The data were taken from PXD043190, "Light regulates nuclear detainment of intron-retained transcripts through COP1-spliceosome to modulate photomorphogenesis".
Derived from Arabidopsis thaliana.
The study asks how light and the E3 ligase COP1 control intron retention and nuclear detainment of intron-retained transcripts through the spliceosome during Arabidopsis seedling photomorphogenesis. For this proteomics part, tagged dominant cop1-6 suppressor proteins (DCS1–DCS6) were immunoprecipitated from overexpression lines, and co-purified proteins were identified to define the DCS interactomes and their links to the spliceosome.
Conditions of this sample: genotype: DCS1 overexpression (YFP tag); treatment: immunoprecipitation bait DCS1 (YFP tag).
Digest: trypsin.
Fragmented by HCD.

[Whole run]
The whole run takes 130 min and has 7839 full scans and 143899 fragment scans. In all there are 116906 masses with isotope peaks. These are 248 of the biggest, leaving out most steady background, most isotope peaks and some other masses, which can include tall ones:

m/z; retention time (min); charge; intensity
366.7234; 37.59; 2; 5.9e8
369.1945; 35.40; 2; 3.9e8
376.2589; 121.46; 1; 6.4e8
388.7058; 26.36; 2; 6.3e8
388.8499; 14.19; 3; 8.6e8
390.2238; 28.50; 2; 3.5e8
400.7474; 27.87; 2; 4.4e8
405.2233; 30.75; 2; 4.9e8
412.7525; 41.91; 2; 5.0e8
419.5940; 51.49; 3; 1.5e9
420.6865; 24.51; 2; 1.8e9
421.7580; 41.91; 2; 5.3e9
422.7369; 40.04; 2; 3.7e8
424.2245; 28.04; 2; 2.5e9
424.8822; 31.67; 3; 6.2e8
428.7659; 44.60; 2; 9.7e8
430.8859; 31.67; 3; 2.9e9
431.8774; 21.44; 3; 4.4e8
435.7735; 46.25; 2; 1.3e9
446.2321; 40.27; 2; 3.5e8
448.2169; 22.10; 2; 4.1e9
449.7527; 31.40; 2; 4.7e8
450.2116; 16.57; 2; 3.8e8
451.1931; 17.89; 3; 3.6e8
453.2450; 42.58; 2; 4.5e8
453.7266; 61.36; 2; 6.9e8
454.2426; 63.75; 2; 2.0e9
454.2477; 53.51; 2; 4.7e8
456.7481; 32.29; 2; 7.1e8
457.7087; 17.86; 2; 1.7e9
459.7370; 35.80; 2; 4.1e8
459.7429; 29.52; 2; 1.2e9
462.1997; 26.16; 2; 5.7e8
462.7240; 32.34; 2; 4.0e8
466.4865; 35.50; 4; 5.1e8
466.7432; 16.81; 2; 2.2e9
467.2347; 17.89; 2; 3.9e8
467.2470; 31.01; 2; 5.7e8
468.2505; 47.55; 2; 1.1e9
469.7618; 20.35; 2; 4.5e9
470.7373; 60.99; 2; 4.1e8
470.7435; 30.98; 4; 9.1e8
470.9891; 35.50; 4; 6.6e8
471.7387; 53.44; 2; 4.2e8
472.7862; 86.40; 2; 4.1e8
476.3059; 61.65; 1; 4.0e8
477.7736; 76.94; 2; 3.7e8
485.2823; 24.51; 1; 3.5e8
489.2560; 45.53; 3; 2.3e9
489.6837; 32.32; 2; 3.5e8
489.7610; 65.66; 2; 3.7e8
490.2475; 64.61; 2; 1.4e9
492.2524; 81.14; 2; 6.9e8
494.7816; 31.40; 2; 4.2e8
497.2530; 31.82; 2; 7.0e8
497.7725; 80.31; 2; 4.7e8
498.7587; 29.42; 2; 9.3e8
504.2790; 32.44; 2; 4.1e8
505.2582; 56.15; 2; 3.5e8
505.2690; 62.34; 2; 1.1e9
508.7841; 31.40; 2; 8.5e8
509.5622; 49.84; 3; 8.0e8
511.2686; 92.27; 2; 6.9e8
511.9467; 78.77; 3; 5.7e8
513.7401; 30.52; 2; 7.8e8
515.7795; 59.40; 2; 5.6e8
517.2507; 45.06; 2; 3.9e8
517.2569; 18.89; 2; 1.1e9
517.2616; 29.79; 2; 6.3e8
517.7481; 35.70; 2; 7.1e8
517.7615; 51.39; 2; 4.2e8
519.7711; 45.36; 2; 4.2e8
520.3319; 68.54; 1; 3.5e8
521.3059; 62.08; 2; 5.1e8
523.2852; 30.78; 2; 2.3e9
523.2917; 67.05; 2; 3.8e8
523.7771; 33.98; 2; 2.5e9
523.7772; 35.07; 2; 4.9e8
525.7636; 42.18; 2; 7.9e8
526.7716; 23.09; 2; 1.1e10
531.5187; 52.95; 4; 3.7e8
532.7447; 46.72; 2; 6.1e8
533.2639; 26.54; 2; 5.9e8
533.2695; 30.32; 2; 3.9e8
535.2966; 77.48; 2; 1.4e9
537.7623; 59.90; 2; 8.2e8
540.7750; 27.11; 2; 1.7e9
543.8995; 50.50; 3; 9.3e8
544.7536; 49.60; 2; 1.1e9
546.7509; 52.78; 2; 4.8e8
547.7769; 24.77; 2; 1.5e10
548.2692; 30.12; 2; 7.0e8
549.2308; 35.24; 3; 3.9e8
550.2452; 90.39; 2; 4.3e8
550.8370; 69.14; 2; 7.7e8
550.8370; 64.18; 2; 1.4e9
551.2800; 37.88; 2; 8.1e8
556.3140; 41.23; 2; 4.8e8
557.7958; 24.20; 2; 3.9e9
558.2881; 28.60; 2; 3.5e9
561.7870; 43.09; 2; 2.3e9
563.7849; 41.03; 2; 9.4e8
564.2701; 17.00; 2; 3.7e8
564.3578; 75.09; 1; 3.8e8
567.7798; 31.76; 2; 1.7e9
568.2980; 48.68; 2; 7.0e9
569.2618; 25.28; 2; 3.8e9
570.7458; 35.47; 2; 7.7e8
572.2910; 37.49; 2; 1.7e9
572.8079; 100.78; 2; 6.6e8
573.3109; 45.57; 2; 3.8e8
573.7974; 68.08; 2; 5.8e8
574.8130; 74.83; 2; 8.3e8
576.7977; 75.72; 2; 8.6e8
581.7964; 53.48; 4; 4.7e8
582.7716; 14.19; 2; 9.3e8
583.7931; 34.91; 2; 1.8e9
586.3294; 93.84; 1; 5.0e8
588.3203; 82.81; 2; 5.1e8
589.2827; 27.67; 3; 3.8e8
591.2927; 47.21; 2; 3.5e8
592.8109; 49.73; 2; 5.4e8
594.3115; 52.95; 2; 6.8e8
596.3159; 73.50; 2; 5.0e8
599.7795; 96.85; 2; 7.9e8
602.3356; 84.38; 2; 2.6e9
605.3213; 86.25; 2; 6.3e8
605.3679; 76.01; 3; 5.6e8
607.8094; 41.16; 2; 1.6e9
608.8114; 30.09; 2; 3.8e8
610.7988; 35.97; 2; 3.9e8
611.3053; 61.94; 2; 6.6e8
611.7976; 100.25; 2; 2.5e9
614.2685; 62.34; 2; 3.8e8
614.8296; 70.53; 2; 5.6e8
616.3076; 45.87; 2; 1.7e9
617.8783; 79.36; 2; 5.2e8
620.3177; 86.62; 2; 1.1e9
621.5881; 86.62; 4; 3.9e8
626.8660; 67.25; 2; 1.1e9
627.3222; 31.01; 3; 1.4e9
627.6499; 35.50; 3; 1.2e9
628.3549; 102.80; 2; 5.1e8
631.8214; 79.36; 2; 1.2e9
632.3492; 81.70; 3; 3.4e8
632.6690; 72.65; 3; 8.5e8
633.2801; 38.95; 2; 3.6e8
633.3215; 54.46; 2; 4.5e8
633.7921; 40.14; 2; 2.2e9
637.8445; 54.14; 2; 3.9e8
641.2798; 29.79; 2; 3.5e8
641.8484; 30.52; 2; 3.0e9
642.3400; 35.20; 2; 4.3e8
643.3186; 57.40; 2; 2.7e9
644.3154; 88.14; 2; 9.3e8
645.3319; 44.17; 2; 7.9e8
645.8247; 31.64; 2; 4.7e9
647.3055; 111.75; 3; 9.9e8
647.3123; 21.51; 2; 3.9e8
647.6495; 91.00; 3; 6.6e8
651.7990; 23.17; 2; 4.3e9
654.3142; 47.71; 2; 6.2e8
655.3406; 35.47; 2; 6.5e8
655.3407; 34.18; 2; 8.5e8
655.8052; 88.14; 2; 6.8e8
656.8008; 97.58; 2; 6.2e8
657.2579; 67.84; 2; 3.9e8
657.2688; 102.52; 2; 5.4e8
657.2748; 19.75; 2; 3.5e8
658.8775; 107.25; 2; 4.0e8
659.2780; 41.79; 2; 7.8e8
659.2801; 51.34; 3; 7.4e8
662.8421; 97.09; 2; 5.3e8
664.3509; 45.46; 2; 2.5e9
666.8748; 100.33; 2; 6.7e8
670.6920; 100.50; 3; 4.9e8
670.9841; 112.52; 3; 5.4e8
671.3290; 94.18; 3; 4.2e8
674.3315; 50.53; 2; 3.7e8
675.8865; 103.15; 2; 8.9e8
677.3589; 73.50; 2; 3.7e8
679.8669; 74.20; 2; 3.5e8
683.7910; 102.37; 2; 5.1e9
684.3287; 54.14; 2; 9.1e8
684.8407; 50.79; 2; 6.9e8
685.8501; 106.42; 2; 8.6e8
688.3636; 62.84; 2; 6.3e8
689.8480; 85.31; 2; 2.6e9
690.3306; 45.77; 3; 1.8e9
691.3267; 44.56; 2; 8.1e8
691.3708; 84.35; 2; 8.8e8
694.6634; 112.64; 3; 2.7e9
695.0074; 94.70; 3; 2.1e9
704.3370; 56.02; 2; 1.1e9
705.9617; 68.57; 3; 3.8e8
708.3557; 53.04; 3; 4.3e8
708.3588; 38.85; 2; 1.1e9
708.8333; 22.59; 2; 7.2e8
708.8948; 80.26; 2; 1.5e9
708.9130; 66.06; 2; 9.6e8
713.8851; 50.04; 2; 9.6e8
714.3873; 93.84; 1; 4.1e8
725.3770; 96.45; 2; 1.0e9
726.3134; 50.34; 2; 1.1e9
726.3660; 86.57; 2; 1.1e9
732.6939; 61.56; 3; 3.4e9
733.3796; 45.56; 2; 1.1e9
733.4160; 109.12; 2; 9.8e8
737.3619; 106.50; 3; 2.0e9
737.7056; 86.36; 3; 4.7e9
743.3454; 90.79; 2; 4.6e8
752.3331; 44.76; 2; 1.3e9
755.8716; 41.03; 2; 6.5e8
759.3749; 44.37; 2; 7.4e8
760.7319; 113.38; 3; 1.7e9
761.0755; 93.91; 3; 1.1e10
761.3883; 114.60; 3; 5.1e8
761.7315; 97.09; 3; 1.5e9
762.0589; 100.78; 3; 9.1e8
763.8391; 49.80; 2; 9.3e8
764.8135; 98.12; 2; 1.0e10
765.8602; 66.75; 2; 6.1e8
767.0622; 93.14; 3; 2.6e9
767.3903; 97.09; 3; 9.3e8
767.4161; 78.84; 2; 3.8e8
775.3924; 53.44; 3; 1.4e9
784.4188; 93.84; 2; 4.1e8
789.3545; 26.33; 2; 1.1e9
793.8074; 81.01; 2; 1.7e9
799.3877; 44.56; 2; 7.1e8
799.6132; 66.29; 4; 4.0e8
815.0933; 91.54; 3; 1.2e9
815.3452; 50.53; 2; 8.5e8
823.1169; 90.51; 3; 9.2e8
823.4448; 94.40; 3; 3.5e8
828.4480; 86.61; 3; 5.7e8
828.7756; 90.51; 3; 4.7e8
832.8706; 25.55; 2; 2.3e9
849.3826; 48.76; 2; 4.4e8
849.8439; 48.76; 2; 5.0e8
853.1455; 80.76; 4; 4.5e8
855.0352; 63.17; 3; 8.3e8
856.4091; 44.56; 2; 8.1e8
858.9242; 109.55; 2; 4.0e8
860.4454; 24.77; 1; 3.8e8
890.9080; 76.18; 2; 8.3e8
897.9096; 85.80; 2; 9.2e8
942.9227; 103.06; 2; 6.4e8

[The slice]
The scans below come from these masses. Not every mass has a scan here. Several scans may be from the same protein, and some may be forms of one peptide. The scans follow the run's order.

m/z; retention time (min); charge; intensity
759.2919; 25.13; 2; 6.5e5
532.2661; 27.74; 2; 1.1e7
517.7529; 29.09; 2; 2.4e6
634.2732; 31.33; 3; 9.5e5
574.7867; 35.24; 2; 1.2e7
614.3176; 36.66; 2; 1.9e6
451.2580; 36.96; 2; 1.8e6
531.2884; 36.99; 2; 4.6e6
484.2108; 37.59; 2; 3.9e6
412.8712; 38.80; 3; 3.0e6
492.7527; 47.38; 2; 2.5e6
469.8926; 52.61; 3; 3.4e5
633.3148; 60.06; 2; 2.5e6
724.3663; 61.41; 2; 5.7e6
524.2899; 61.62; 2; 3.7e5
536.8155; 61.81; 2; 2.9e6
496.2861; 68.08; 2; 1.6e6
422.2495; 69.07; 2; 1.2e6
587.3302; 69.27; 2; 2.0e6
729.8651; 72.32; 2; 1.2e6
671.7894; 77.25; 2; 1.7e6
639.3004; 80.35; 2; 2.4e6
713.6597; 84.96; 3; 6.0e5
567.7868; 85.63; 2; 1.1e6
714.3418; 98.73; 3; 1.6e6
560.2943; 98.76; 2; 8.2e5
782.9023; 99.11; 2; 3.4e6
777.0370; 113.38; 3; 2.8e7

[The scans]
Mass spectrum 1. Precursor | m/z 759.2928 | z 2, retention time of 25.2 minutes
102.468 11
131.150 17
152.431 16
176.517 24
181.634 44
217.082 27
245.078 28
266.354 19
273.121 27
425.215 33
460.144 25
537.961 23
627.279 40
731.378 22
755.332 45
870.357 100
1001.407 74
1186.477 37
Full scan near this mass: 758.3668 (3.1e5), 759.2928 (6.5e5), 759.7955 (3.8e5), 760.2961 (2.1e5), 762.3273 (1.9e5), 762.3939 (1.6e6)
Fragment matches:
425.215: y(3)
627.279: y(5)
755.332: y(6)
870.357: y(7)
1001.407: y(8)
1186.477: y(10)
245.078: b(2)
217.082: a(2)
273.121: internal-SGQ
Likeliest peptide: DESGQMDQSDYSR (99%)

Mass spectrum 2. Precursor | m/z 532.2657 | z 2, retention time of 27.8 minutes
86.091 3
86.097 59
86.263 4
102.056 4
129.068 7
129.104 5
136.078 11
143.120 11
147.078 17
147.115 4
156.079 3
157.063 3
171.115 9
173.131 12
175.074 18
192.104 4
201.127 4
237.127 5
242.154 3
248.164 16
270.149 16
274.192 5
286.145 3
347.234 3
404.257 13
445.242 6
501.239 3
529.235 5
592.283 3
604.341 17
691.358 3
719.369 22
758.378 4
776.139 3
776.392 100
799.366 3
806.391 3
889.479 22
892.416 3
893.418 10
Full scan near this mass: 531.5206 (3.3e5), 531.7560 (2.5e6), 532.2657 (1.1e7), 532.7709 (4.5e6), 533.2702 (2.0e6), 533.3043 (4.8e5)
Fragment matches:
147.115: y(1)
248.164: y(2)
347.234: y(3)
404.257: y(4)
604.341: y(6)
719.369: y(7)
776.392: y(8)
889.479: y(9)
445.242: y(9)++
175.074: b(2)
129.104: y(1)-H2O
758.378: y(8)-H2O
157.063: b(2)-H2O
270.149: b(3)-H2O
147.078: a(2)
143.120: internal-LG-CO
171.115: internal-LG
173.131: internal-SL-CO
201.127: internal-SL
286.145: internal-LGD
86.097: L/I immonium
102.056: E immonium
Likeliest peptide: SSLGDAEGVTK (99%)

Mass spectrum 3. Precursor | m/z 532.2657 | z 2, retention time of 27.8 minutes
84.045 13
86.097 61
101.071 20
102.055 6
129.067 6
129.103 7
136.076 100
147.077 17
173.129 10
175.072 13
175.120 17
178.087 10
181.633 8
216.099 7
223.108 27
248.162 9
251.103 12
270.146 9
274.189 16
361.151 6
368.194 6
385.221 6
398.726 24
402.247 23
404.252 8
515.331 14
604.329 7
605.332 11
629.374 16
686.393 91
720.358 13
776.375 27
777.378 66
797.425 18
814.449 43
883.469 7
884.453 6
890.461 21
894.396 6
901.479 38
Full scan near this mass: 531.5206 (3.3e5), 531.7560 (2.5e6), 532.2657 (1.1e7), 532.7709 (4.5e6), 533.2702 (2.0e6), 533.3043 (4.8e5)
Same precursor as scan 2 and at about the same time. Shared peaks include that scan's b(2), y(2), y(4), y(6) and y(8).
Fragment matches:
248.162: y(2)
404.252: y(4)
604.329: y(6)
776.375: y(8)
175.072: b(2)
129.103: y(1)-H2O
270.146: b(3)-H2O
147.077: a(2)
84.045: E-H2O immonium
86.097: L/I immonium
102.055: E immonium
Likeliest peptide: SSLGDAEGVTK (85%)

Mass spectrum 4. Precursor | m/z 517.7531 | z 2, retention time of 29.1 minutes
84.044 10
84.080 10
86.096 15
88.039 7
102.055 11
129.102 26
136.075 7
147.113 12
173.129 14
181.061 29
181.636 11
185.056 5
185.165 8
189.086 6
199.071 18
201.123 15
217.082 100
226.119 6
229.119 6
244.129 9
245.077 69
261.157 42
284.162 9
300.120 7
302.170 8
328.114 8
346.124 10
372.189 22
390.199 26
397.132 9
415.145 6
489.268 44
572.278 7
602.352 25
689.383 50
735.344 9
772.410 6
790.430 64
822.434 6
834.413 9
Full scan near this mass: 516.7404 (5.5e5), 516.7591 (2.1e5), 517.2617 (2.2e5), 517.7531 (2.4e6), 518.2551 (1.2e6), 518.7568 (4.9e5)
Fragment matches:
147.113: y(1)
261.157: y(2)
390.199: y(3)
489.268: y(4)
602.352: y(5)
689.383: y(6)
790.430: y(7)
245.077: b(2)
346.124: b(3)
129.102: y(1)-H2O
244.129: y(2)-NH3
372.189: y(3)-H2O
328.114: b(3)-H2O
415.145: b(4)-H2O
88.039: a(1)
217.082: a(2)
173.129: internal-SL-CO
189.086: internal-TS
201.123: internal-SL
229.119: internal-VE
284.162: internal-TSL-H2O
302.170: internal-TSL
84.044: E-H2O immonium
84.080: K-NH3 immonium
86.096: L/I immonium
102.055: E immonium
Likeliest peptide: DETSLVENK (99%)

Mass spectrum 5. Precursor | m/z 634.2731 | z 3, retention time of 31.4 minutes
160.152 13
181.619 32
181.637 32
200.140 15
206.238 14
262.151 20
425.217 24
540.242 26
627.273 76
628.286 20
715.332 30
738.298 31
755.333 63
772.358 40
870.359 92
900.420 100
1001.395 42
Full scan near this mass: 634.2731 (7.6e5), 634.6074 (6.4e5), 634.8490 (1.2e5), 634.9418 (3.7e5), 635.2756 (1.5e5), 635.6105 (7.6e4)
Relative to scan 1, this peptide measures about 383.23 Da heavier. The peaks in common include that scan's y(3), y(5), y(6), y(7) and y(8).
Fragment matches:
262.151: y(2)
425.217: y(3)
540.242: y(4)
627.273: y(5)
755.333: y(6)
870.359: y(7)
1001.395: y(8)
715.332: b(6)
772.358: b(7)
900.420: b(8)
738.298: y(6)-NH3
200.140: a(2)
Likeliest peptide: NLRDESGQMDQSDYSR (99%)

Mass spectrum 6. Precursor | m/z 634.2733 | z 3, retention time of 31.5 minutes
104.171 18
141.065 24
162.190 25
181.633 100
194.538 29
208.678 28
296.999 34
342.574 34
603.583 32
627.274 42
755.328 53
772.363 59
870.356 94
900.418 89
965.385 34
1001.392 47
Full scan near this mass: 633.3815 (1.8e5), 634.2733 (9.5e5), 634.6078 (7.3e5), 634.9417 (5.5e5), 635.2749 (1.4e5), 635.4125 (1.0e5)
Same precursor as scan 5 and at about the same time. Shared peaks include scan 5's b(7), b(8), y(5), y(6), y(7) and y(8).
Fragment matches:
627.274: y(5)
755.328: y(6)
870.356: y(7)
1001.392: y(8)
772.363: b(7)
900.418: b(8)
Likeliest peptide: NLRDESGQMDQSDYSR (90%)

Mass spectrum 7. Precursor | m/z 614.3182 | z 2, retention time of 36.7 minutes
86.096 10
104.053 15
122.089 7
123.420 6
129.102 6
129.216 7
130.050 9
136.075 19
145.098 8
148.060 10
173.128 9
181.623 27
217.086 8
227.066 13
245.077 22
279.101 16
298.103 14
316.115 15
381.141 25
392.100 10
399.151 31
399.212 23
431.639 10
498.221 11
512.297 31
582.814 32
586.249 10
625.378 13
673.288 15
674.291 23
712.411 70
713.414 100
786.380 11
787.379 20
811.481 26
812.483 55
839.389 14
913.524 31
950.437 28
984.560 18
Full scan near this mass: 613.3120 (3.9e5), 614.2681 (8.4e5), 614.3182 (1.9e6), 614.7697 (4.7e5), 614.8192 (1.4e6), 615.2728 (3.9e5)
Fragment matches:
399.212: y(3)
512.297: y(4)
625.378: y(5)
712.411: y(6)
811.481: y(7)
245.077: b(2)
316.115: b(3)
227.066: b(2)-H2O
298.103: b(3)-H2O
399.151: b(4)-H2O
498.221: b(5)-H2O
217.086: a(2)
86.096: L/I immonium
Likeliest peptide: EDATVSIIHSR (99%)

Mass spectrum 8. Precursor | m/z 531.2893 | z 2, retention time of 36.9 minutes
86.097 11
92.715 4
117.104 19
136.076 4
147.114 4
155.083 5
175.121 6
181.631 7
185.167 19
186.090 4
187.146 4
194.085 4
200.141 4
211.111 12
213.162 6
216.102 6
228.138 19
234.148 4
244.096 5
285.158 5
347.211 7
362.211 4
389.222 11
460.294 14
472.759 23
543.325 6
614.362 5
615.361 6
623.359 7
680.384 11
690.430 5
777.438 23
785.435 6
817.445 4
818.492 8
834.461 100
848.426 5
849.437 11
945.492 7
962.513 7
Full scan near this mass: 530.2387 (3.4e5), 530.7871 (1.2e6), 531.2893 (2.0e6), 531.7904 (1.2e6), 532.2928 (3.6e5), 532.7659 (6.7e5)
Fragment matches:
175.121: y(1)
347.211: y(3)
460.294: y(4)
623.359: y(5)
680.384: y(6)
777.438: y(7)
389.222: y(7)++
834.461: y(8)
962.513: y(9)
228.138: b(2)
285.158: b(3)
945.492: y(9)-NH3
472.759: y(9)-H2O++
211.111: b(2)-NH3
200.141: a(2)
155.083: internal-GP
186.090: internal-QG
86.097: L/I immonium
136.076: Y immonium
Likeliest peptide: VQGPGYITAR (99%)

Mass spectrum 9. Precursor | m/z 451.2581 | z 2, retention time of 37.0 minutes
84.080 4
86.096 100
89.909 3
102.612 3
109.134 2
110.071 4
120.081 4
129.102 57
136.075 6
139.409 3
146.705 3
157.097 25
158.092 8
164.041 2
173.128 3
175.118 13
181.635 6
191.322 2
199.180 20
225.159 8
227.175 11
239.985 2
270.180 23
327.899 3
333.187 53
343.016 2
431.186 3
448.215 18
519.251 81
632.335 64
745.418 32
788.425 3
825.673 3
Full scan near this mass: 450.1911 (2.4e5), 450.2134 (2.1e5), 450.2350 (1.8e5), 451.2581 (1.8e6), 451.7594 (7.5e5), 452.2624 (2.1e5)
Fragment matches:
175.118: y(1)
333.187: y(3)
448.215: y(4)
519.251: y(5)
632.335: y(6)
745.418: y(7)
157.097: b(2)
270.180: b(3)
158.092: y(1)-NH3
431.186: y(4)-NH3
129.102: a(2)
199.180: internal-LL-CO
227.175: internal-LL
86.096: L/I immonium
Likeliest peptide: GVLLADGTR (99%)

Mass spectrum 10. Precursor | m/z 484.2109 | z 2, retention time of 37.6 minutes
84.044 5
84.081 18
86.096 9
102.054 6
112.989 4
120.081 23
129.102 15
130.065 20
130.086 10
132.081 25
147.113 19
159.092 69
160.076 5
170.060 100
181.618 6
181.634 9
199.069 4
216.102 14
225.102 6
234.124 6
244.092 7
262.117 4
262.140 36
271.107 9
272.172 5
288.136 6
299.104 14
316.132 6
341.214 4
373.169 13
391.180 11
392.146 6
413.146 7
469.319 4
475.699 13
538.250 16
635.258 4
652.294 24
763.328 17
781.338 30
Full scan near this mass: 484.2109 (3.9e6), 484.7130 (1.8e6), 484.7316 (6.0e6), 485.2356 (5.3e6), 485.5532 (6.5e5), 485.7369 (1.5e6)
Fragment matches:
147.113: y(1)
262.140: y(2)
391.180: y(3)
538.250: y(4)
652.294: y(5)
781.338: y(6)
316.132: b(2)
129.102: y(1)-H2O
130.086: y(1)-NH3
373.169: y(3)-H2O
763.328: y(6)-H2O
413.146: b(3)-NH3
288.136: a(2)
475.699: p-NH3++
234.124: internal-NF-CO
244.092: internal-EN
262.117: internal-NF
392.146: internal-FED
84.044: E-H2O immonium
84.081: K-NH3 immonium
102.054: E immonium
120.081: F immonium
159.092: W immonium
Likeliest peptide: WENFEDK (99%)

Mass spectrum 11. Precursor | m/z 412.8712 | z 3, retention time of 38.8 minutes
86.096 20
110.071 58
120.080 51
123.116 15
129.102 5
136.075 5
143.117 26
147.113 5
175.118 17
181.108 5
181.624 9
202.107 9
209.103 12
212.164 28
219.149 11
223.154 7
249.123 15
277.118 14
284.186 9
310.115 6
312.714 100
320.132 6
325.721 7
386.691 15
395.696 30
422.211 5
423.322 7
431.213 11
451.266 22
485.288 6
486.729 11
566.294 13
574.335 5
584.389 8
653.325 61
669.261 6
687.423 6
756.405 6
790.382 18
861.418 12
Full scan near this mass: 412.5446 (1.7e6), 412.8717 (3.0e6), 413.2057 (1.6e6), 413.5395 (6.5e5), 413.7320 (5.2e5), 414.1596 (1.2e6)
Fragment matches:
175.118: y(1)
451.266: y(3)
566.294: y(4)
653.325: y(5)
790.382: y(6)
395.696: y(6)++
861.418: y(7)
431.213: y(7)++
386.691: y(6)-H2O++
422.211: y(7)-H2O++
486.729: y(8)-H2O++
219.149: a(2)
181.108: internal-AH-CO
209.103: internal-AH
249.123: internal-FE-CO
277.118: internal-FE
86.096: L/I immonium
110.071: H immonium
120.080: F immonium
136.075: Y immonium
Likeliest peptide: VFEAHSDYIR (99%)

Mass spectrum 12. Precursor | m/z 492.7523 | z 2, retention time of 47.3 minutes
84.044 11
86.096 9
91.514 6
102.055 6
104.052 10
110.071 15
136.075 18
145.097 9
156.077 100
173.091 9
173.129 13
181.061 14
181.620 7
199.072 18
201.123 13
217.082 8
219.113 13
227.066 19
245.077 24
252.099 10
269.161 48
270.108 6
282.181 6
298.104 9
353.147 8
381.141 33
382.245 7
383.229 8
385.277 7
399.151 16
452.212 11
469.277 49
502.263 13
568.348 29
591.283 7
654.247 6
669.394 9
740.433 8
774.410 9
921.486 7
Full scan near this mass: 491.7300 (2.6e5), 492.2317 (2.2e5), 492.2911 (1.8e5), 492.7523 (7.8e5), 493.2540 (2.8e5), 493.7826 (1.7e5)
Compared with scan 7, the neutral mass is about 243.13 Da lighter. Recurring here: scan 7's b(2). Shifted by that mass: that scan's y(3) to 156.077 (y(1) here), y(4) to 269.161 (y(2) here), y(5) to 382.245 (y(3) here), y(6) to 469.277 (y(4) here), y(7) to 568.348 (y(5) here).
Fragment matches:
156.077: y(1)
269.161: y(2)
382.245: y(3)
469.277: y(4)
568.348: y(5)
669.394: y(6)
740.433: y(7)
245.077: b(2)
227.066: b(2)-H2O
298.104: b(3)-H2O
399.151: b(4)-H2O
102.055: a(1)
217.082: a(2)
145.097: internal-AT-CO
173.091: internal-AT
173.129: internal-TV-CO
201.123: internal-TV
84.044: E-H2O immonium
86.096: L/I immonium
110.071: H immonium
Likeliest peptide: EDATVSIIH (99%)

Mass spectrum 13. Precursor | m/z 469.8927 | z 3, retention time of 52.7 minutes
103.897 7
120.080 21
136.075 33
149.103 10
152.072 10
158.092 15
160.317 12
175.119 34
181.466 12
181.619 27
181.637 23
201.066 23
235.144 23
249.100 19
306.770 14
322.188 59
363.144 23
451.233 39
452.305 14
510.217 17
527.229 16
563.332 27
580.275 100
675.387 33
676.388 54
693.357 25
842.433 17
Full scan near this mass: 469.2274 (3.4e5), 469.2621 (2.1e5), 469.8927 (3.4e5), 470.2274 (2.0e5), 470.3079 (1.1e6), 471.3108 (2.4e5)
Fragment matches:
175.119: y(1)
322.188: y(2)
451.233: y(3)
580.275: y(4)
693.357: y(5)
158.092: y(1)-NH3
249.100: b(2)-NH3
363.144: b(3)-NH3
510.217: b(4)-NH3
120.080: F immonium
Likeliest peptide: QHNFSTIEEFR (99%)

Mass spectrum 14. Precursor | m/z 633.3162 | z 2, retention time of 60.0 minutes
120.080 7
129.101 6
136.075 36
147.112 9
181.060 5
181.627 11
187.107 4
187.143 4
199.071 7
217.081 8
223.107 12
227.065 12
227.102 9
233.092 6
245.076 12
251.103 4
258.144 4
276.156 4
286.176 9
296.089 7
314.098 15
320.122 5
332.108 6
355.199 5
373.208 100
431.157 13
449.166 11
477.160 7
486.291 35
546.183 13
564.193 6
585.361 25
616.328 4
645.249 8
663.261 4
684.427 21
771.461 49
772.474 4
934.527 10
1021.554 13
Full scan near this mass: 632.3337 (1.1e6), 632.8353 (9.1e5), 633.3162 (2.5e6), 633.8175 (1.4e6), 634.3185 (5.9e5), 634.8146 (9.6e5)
Fragment matches:
147.112: y(1)
276.156: y(2)
373.208: y(3)
486.291: y(4)
585.361: y(5)
684.427: y(6)
771.461: y(7)
934.527: y(8)
1021.554: y(9)
245.076: b(2)
332.108: b(3)
129.101: y(1)-H2O
258.144: y(2)-H2O
355.199: y(3)-H2O
227.065: b(2)-H2O
314.098: b(3)-H2O
477.160: b(4)-H2O
564.193: b(5)-H2O
663.261: b(6)-H2O
217.081: a(2)
187.107: internal-SV
223.107: internal-SY-CO
227.102: internal-PE
233.092: internal-SY-H2O
251.103: internal-SY
286.176: internal-SVV
136.075: Y immonium
Likeliest peptide: EDSYSVVLPEK (99%)

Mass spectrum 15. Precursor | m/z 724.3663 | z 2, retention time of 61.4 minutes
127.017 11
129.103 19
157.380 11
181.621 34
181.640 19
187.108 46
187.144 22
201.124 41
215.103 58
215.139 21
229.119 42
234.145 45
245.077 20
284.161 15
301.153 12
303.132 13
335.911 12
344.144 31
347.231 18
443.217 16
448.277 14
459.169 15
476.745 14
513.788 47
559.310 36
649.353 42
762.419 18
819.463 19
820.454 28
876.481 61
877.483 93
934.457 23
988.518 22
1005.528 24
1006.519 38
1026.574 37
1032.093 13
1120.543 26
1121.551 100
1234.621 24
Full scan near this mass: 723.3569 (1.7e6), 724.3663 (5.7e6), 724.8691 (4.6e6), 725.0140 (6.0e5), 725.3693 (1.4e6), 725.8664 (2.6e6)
Fragment matches:
234.145: y(2)
347.231: y(3)
448.277: y(4)
649.353: y(6)
819.463: y(8)
876.481: y(9)
1005.528: y(10)
1120.543: y(11)
215.103: b(2)
443.217: b(4)
129.103: y(1)-H2O
187.108: a(2)
303.132: internal-SNT
344.144: internal-DID
Likeliest peptide: VDIDEGGISNTISK (99%)

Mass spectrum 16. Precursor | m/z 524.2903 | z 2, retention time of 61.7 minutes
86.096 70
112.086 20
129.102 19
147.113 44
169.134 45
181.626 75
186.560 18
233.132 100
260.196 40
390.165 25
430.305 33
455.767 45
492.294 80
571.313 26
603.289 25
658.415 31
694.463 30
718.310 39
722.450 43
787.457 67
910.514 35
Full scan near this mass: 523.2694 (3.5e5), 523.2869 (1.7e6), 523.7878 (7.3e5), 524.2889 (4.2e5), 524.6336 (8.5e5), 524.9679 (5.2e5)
Fragment matches:
147.113: y(1)
260.196: y(2)
430.305: y(4)
658.415: y(6)
787.457: y(7)
390.165: b(3)
129.102: y(1)-H2O
233.132: a(2)
492.294: p-CH4SO++
86.096: L/I immonium
Likeliest peptide: M(+15.99)LEEVGILK (99%)

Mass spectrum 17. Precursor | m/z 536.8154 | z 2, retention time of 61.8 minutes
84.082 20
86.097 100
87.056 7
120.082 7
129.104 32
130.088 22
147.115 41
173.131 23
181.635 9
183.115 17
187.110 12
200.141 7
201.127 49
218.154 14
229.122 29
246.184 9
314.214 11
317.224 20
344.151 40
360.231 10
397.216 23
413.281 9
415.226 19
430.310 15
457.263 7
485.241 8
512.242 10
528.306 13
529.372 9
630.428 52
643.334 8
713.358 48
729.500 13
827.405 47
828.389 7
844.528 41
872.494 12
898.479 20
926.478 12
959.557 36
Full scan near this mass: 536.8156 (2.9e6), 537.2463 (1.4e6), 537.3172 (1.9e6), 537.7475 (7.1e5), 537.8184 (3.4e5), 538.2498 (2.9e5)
Fragment matches:
147.115: y(1)
218.154: y(2)
317.224: y(3)
430.310: y(4)
630.428: y(6)
729.500: y(7)
844.528: y(8)
959.557: y(9)
229.122: b(2)
344.151: b(3)
643.334: b(6)
129.104: y(1)-H2O
130.088: y(1)-NH3
200.141: y(2)-H2O
413.281: y(4)-NH3
201.127: a(2)
528.306: p-NH3++
314.214: internal-TVI
415.226: internal-DVTV
84.082: K-NH3 immonium
86.097: L/I immonium
Likeliest peptide: LDDVTVIVAK (99%)

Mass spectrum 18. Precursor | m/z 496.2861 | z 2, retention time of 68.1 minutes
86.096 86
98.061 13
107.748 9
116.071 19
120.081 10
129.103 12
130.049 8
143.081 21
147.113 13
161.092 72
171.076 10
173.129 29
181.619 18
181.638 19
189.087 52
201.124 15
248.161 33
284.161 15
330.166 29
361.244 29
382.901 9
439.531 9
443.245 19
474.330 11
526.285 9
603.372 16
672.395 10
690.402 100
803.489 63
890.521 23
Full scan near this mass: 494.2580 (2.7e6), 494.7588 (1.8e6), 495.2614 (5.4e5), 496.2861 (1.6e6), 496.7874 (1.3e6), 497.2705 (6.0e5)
Fragment matches:
147.113: y(1)
248.161: y(2)
361.244: y(3)
474.330: y(4)
603.372: y(5)
690.402: y(6)
803.489: y(7)
890.521: y(8)
189.087: b(2)
129.103: y(1)-H2O
672.395: y(6)-H2O
171.076: b(2)-H2O
284.161: b(3)-H2O
161.092: a(2)
173.129: internal-SL-CO
201.124: internal-SL
330.166: internal-LSE
86.096: L/I immonium
Likeliest peptide: TSLSEILTK (99%)

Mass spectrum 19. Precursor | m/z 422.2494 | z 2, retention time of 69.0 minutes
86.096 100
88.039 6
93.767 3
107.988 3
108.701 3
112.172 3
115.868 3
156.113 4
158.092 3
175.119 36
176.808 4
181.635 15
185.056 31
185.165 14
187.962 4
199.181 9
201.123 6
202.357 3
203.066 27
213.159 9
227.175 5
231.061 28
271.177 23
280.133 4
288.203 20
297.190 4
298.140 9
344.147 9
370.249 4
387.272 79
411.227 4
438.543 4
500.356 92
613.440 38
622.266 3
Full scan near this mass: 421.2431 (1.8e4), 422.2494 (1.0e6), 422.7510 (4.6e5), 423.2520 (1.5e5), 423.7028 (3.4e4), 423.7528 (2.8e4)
Fragment matches:
175.119: y(1)
288.203: y(2)
387.272: y(3)
500.356: y(4)
613.440: y(5)
231.061: b(2)
344.147: b(3)
158.092: y(1)-NH3
271.177: y(2)-NH3
370.249: y(3)-NH3
88.039: a(1)
203.066: a(2)
185.165: internal-LV-CO
199.181: internal-LL-CO
213.159: internal-LV
227.175: internal-LL
86.096: L/I immonium
Likeliest peptide: DDLLVIR (85%)

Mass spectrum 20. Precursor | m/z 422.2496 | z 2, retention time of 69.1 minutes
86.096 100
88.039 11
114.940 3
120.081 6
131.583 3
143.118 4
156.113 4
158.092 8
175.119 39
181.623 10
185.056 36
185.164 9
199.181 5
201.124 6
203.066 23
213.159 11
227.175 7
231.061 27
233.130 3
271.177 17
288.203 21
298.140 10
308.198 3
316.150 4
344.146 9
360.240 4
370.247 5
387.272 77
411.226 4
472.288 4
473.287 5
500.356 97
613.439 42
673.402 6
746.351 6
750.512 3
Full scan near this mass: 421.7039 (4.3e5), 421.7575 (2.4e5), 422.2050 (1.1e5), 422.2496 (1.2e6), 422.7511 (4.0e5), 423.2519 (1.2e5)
The same precursor as scan 19 and at about the same time. Shared peaks include that scan's b(2), b(3), y(1), y(2), y(3), y(4) and y(5).
Fragment matches:
175.119: y(1)
288.203: y(2)
387.272: y(3)
500.356: y(4)
613.439: y(5)
231.061: b(2)
344.146: b(3)
158.092: y(1)-NH3
271.177: y(2)-NH3
370.247: y(3)-NH3
88.039: a(1)
203.066: a(2)
316.150: a(3)
185.164: internal-LV-CO
199.181: internal-LL-CO
213.159: internal-LV
227.175: internal-LL
86.096: L/I immonium
Likeliest peptide: DDLLVIR (85%)

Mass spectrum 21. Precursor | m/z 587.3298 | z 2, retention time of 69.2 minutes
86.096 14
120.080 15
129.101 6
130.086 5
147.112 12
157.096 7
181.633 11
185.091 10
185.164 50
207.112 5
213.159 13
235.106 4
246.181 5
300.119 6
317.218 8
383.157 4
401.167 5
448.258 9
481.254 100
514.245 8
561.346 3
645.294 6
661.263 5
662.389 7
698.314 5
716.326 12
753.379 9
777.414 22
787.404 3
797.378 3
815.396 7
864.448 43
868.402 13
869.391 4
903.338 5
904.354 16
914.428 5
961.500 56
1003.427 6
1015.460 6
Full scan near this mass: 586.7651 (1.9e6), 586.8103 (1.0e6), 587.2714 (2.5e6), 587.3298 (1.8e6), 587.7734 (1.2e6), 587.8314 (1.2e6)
Fragment matches:
147.112: y(1)
246.181: y(2)
317.218: y(3)
448.258: y(4)
561.346: y(5)
662.389: y(6)
777.414: y(7)
864.448: y(8)
961.500: y(9)
481.254: y(9)++
213.159: b(2)
129.101: y(1)-H2O
130.086: y(1)-NH3
185.164: a(2)
157.096: internal-PS-CO
185.091: internal-PS
300.119: internal-PSD
401.167: internal-PSDT
645.294: internal-PSDTIM
86.096: L/I immonium
Likeliest peptide: VLPSDTIMAVK (99%)

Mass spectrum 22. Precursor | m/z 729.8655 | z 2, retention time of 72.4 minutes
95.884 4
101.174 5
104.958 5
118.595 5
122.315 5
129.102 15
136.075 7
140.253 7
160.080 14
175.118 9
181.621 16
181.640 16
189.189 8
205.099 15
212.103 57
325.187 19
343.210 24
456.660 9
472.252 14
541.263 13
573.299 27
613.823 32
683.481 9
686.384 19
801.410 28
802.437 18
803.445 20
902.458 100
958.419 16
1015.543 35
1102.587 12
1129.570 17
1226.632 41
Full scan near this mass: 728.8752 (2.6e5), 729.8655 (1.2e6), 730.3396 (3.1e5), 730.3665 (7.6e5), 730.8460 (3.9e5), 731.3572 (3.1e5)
Fragment matches:
175.118: y(1)
343.210: y(3)
472.252: y(4)
573.299: y(5)
686.384: y(6)
801.410: y(7)
902.458: y(8)
1015.543: y(9)
1129.570: y(10)
1226.632: y(11)
613.823: y(11)++
205.099: a(2)
212.103: internal-PN
325.187: internal-PNI
541.263: internal-PNITD
Likeliest peptide: MTPNITDITEPAR (99%)

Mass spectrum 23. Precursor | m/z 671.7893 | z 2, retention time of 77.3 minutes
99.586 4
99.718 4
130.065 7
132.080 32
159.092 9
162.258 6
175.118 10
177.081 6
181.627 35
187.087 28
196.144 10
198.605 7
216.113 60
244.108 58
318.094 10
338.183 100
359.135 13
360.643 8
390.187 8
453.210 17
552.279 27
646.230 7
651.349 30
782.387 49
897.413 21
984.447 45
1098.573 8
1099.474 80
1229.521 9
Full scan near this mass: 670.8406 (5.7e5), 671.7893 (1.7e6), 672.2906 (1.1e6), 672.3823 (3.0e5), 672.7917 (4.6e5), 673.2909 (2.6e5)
Fragment matches:
175.118: y(1)
338.183: y(2)
453.210: y(3)
552.279: y(4)
651.349: y(5)
782.387: y(6)
897.413: y(7)
984.447: y(8)
1099.474: y(9)
244.108: b(2)
359.135: b(3)
216.113: a(2)
318.094: internal-DSD
159.092: W immonium
Likeliest peptide: GWDSDMVVDYR (99%)

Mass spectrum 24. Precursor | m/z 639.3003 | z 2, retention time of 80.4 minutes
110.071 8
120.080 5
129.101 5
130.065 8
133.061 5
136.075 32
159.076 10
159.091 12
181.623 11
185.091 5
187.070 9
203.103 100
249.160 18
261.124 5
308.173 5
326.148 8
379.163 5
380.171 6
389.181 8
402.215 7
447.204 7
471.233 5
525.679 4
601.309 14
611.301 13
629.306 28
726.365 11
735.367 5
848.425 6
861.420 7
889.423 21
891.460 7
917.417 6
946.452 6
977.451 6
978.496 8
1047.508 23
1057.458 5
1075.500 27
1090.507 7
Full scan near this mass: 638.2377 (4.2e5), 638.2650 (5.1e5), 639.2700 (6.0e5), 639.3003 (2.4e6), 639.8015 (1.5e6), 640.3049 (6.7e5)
Fragment matches:
203.103: y(2)
389.181: y(3)
159.076: b(2)
379.163: b(4)
629.306: b(6)
726.365: b(7)
889.423: b(8)
1075.500: b(9)
185.091: y(2)-H2O
611.301: b(6)-H2O
601.309: a(6)
1047.508: a(9)
261.124: internal-PY
308.173: internal-GIH
447.204: internal-PYW
471.233: internal-YGIH
110.071: H immonium
136.075: Y immonium
159.091: W immonium
Likeliest peptide: TGYGIHPYWPS (99%)

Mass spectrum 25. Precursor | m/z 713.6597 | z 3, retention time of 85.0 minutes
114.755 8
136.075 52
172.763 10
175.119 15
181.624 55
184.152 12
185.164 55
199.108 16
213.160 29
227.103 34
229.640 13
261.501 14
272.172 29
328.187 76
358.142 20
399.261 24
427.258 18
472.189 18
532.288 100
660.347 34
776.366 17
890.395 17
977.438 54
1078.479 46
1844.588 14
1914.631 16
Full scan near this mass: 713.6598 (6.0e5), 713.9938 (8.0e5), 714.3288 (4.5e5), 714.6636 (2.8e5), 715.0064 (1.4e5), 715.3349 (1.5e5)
Fragment matches:
175.119: y(1)
272.172: y(2)
532.288: y(4)
660.347: y(5)
890.395: y(7)
977.438: y(8)
1078.479: y(9)
213.160: b(2)
328.187: b(3)
427.258: b(4)
185.164: a(2)
399.261: a(4)
199.108: internal-PE-CO
227.103: internal-PE
358.142: internal-PEM
472.189: internal-PEMN
136.075: Y immonium
Likeliest peptide: LVDVPEMNYTSDDQPYPR (99%)

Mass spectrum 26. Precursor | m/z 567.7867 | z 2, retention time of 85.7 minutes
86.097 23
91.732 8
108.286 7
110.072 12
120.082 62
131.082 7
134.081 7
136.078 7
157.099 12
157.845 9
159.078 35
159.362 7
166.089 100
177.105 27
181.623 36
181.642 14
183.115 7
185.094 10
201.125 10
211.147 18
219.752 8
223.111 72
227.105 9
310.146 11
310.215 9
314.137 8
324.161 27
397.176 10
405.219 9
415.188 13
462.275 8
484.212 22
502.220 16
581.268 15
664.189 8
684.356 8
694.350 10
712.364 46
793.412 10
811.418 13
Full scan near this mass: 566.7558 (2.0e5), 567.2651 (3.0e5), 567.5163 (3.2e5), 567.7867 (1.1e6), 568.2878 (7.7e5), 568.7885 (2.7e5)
Fragment matches:
166.089: y(1)
223.111: y(2)
324.161: y(3)
185.094: b(2)
314.137: b(3)
415.188: b(4)
502.220: b(5)
712.364: b(7)
811.418: b(8)
405.219: y(4)-H2O
397.176: b(4)-H2O
484.212: b(5)-H2O
581.268: b(6)-H2O
694.350: b(7)-H2O
793.412: b(8)-H2O
157.099: a(2)
131.082: internal-TG-CO
159.078: internal-TG
183.115: internal-VT-H2O
201.125: internal-VT
211.147: internal-PI
227.105: internal-PE
310.215: internal-PIV
86.097: L/I immonium
120.082: F immonium
Likeliest peptide: SPETSPIVTGF (99%)

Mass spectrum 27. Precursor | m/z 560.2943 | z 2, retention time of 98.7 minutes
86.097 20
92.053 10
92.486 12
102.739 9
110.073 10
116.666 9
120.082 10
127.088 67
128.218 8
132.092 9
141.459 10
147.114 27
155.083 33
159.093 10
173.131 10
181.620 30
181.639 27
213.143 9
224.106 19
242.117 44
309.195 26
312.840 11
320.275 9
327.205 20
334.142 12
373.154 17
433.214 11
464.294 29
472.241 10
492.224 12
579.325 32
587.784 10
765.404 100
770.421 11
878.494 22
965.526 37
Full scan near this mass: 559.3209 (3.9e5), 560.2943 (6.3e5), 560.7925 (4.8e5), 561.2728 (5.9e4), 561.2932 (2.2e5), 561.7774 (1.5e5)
Fragment matches:
147.114: y(1)
464.294: y(4)
579.325: y(5)
765.404: y(6)
878.494: y(7)
965.526: y(8)
155.083: b(2)
242.117: b(3)
224.106: b(3)-H2O
127.088: a(2)
334.142: internal-DAF
373.154: internal-WDA
433.214: internal-DAFV
86.097: L/I immonium
120.082: F immonium
159.093: W immonium
Likeliest peptide: GPSIWDAFVK (99%)

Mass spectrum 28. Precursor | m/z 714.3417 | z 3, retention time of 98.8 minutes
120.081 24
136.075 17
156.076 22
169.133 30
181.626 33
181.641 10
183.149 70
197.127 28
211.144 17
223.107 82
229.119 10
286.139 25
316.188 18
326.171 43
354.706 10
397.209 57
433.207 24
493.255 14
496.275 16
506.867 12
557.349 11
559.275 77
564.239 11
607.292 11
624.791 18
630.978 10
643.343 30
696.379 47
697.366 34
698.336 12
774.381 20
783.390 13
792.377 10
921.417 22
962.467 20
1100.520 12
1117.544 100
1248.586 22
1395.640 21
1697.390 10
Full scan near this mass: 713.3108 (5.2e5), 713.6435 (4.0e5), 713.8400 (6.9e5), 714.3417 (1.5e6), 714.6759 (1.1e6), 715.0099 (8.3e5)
Fragment matches:
156.076: y(1)
493.255: y(4)
607.292: y(5)
792.377: y(7)
921.417: y(8)
1117.544: y(10)
559.275: y(10)++
1248.586: y(11)
624.791: y(11)++
1395.640: y(12)
698.336: y(12)++
783.390: y(14)++
630.978: y(17)+++
1100.520: y(10)-NH3
774.381: y(14)-H2O++
223.107: a(2)
169.133: internal-PV-CO
183.149: internal-PI-CO
197.127: internal-PV
211.144: internal-PI
229.119: internal-ID
286.139: internal-DAV
326.171: internal-PID
397.209: internal-PIDA
433.207: internal-DAVF
496.275: internal-PIDAV
643.343: internal-PIDAVF
120.081: F immonium
136.075: Y immonium
Likeliest peptide: SYPIDAVFMPVENANHSIH (99%)

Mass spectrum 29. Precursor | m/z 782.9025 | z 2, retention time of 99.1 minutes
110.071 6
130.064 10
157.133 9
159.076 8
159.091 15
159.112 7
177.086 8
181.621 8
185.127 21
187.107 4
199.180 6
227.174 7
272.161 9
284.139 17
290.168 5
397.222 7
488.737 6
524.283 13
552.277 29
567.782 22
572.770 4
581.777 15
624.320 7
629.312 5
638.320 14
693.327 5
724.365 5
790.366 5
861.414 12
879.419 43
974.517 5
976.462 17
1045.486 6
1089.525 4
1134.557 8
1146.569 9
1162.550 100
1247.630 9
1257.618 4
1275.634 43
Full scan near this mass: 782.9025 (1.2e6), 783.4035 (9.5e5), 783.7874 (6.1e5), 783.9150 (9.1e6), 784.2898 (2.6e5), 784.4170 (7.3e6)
Fragment matches:
177.086: y(2)
290.168: y(3)
187.107: b(2)
552.277: b(5)
879.419: b(8)
976.462: b(9)
488.737: b(9)++
1162.550: b(10)
581.777: b(10)++
1275.634: b(11)
638.320: b(11)++
159.076: y(2)-H2O
272.161: y(3)-H2O
861.414: b(8)-H2O
572.770: b(10)-H2O++
1257.618: b(11)-H2O
629.312: b(11)-H2O++
159.112: a(2)
524.283: a(5)
1134.557: a(10)
1247.630: a(11)
157.133: internal-LA-CO
185.127: internal-LA
199.180: internal-IL-CO
227.174: internal-IL
284.139: internal-PW
397.222: internal-PWI
724.365: internal-PTEPWI
110.071: H immonium
159.091: W immonium
Likeliest peptide: SVDLHPTEPWILAS (99%)

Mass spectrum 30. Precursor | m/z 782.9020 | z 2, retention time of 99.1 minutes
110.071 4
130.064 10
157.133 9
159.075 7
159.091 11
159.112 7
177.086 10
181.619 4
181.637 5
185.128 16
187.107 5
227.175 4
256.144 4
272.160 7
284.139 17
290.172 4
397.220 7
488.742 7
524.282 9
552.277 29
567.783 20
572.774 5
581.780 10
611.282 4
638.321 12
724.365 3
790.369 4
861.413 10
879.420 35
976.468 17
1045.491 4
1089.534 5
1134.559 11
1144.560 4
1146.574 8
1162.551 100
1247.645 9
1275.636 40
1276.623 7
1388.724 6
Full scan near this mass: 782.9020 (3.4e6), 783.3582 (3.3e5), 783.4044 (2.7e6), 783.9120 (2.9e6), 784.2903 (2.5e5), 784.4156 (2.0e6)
The same precursor as scan 29 and at about the same time. Recurring here: scan 29's b(9), b(9)++, b(10), b(10)++, b(11), b(11)++, y(2) and y(3).
Fragment matches:
177.086: y(2)
290.172: y(3)
187.107: b(2)
552.277: b(5)
879.420: b(8)
976.468: b(9)
488.742: b(9)++
1162.551: b(10)
581.780: b(10)++
1275.636: b(11)
638.321: b(11)++
1388.724: b(12)
159.075: y(2)-H2O
272.160: y(3)-H2O
861.413: b(8)-H2O
572.774: b(10)-H2O++
159.112: a(2)
524.282: a(5)
1134.559: a(10)
1247.645: a(11)
157.133: internal-LA-CO
185.128: internal-LA
227.175: internal-IL
256.144: internal-PW-CO
284.139: internal-PW
397.220: internal-PWI
611.282: internal-PTEPW
724.365: internal-PTEPWI
110.071: H immonium
159.091: W immonium
Likeliest peptide: SVDLHPTEPWILAS (99%)

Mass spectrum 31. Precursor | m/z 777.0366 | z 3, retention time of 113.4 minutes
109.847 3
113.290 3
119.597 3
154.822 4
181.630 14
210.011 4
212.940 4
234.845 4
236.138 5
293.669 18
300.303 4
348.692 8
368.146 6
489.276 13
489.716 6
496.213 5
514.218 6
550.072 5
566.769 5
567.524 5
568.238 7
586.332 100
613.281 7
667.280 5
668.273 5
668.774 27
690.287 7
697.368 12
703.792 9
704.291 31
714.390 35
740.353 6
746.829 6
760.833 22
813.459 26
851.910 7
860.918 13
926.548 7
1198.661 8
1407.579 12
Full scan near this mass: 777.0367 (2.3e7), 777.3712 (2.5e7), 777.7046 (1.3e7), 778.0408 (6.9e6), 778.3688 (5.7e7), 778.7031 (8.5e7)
Fragment matches: none made
Likeliest peptide: unassigned

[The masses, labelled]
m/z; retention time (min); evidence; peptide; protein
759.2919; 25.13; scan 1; DESGQMDQSDYSR; OST3B
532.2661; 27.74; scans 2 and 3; SSLGDAEGVTK; At1g52360
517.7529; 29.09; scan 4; DETSLVENK; RAD23B
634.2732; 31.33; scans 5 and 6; NLRDESGQMDQSDYSR; OST3B
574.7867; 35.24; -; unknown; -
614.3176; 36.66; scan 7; EDATVSIIHSR; FOLD4 (or a close relative)
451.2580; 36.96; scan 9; GVLLADGTR; Pyridine nucleotide-disulfide oxidoreductase domain-containing protein 2 (A0A178UB47)
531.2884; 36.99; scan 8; VQGPGYITAR; rpoA
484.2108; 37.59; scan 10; WENFEDK; At2g46100 (Q6ID84)
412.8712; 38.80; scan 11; VFEAHSDYIR; At1g52360 (or a close relative)
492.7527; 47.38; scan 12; EDATVSIIH; FOLD4 (or a close relative)
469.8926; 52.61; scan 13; QHNFSTIEEFR; PYD1
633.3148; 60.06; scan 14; EDSYSVVLPEK; LACS7
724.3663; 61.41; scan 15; VDIDEGGISNTISK; At2g35010
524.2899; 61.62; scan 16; M(+15.99)LEEVGILK; At2g30170
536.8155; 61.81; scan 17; LDDVTVIVAK; At2g30170
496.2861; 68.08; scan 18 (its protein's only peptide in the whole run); TSLSEILTK; BIA2 (rests on one peptide)
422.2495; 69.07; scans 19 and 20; DDLLVIR; PTAC6
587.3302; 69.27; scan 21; VLPSDTIMAVK; RAD23B
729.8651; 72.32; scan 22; MTPNITDITEPAR; PYD1
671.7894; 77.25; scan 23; GWDSDMVVDYR; PTAC6
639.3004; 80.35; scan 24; TGYGIHPYWPS; OST3B
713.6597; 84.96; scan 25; LVDVPEMNYTSDDQPYPR; LACS7
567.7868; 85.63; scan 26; SPETSPIVTGF; At2g46100 (Q6ID84)
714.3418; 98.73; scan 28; SYPIDAVFMPVENANHSIH; rpoA
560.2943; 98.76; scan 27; GPSIWDAFVK; BGLU44 (or a close relative)
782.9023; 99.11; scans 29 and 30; SVDLHPTEPWILAS; At1g52360 (or a close relative)
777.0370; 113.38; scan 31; unknown; -

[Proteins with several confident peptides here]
- Scans 1, 5, 6 and 24: 3 peptides of Probable dolichyl-diphosphooligosaccharide--protein glycosyltransferase subunit 3B (OST3B, Q9SYB5). These scans cover residues 149-164 and 333-343 of its 346 residues.
- Scans 2, 3, 11, 29 and 30: 3 peptides of Coatomer subunit beta'-2 (At1g52360, Q9C827). These scans cover residues 20-33, 94-103 and 705-715 of its 926 residues. 2 of the peptides could also come from a close relative.
- Scans 4 and 21: 2 peptides of Ubiquitin receptor RAD23b (RAD23B, Q84L33). These scans cover residues 17-27 and 55-63 of its 371 residues.
- Scans 7 and 12: 2 peptides of Bifunctional protein FolD 4, chloroplastic (FOLD4, O65271). These scans cover residues 250-260 of its 360 residues. Each could also come from a close relative.
- Scans 8 and 28: 2 peptides of DNA-directed RNA polymerase subunit alpha (rpoA, P56762). These scans cover residues 110-119 and 169-187 of its 329 residues.
- Scans 10 and 26: 2 peptides of At2g46100 (At2g46100, Q6ID84). These scans cover residues 80-90 and 168-174 of its 240 residues.
- Scans 13 and 22: 2 peptides of Dihydropyrimidine dehydrogenase (NADP(+)), chloroplastic (PYD1, Q9LVI9). These scans cover residues 230-242 and 364-374 of its 426 residues.
- Scans 14 and 25: 2 peptides of Long chain acyl-CoA synthetase 7, peroxisomal (LACS7, Q8LKS5). These scans cover residues 45-55 and 481-498 of its 700 residues.
- Scans 16 and 17: 2 peptides of Probable protein phosphatase 2C 26 (At2g30170, O64730). These scans cover residues 141-149 and 285-294 of its 298 residues.
- Scans 19, 20 and 23: 2 peptides of PLASTID TRANSCRIPTIONALLY ACTIVE protein 6, chloroplastic (PTAC6, Q9XI19). These scans cover residues 119-129 and 273-279 of its 328 residues.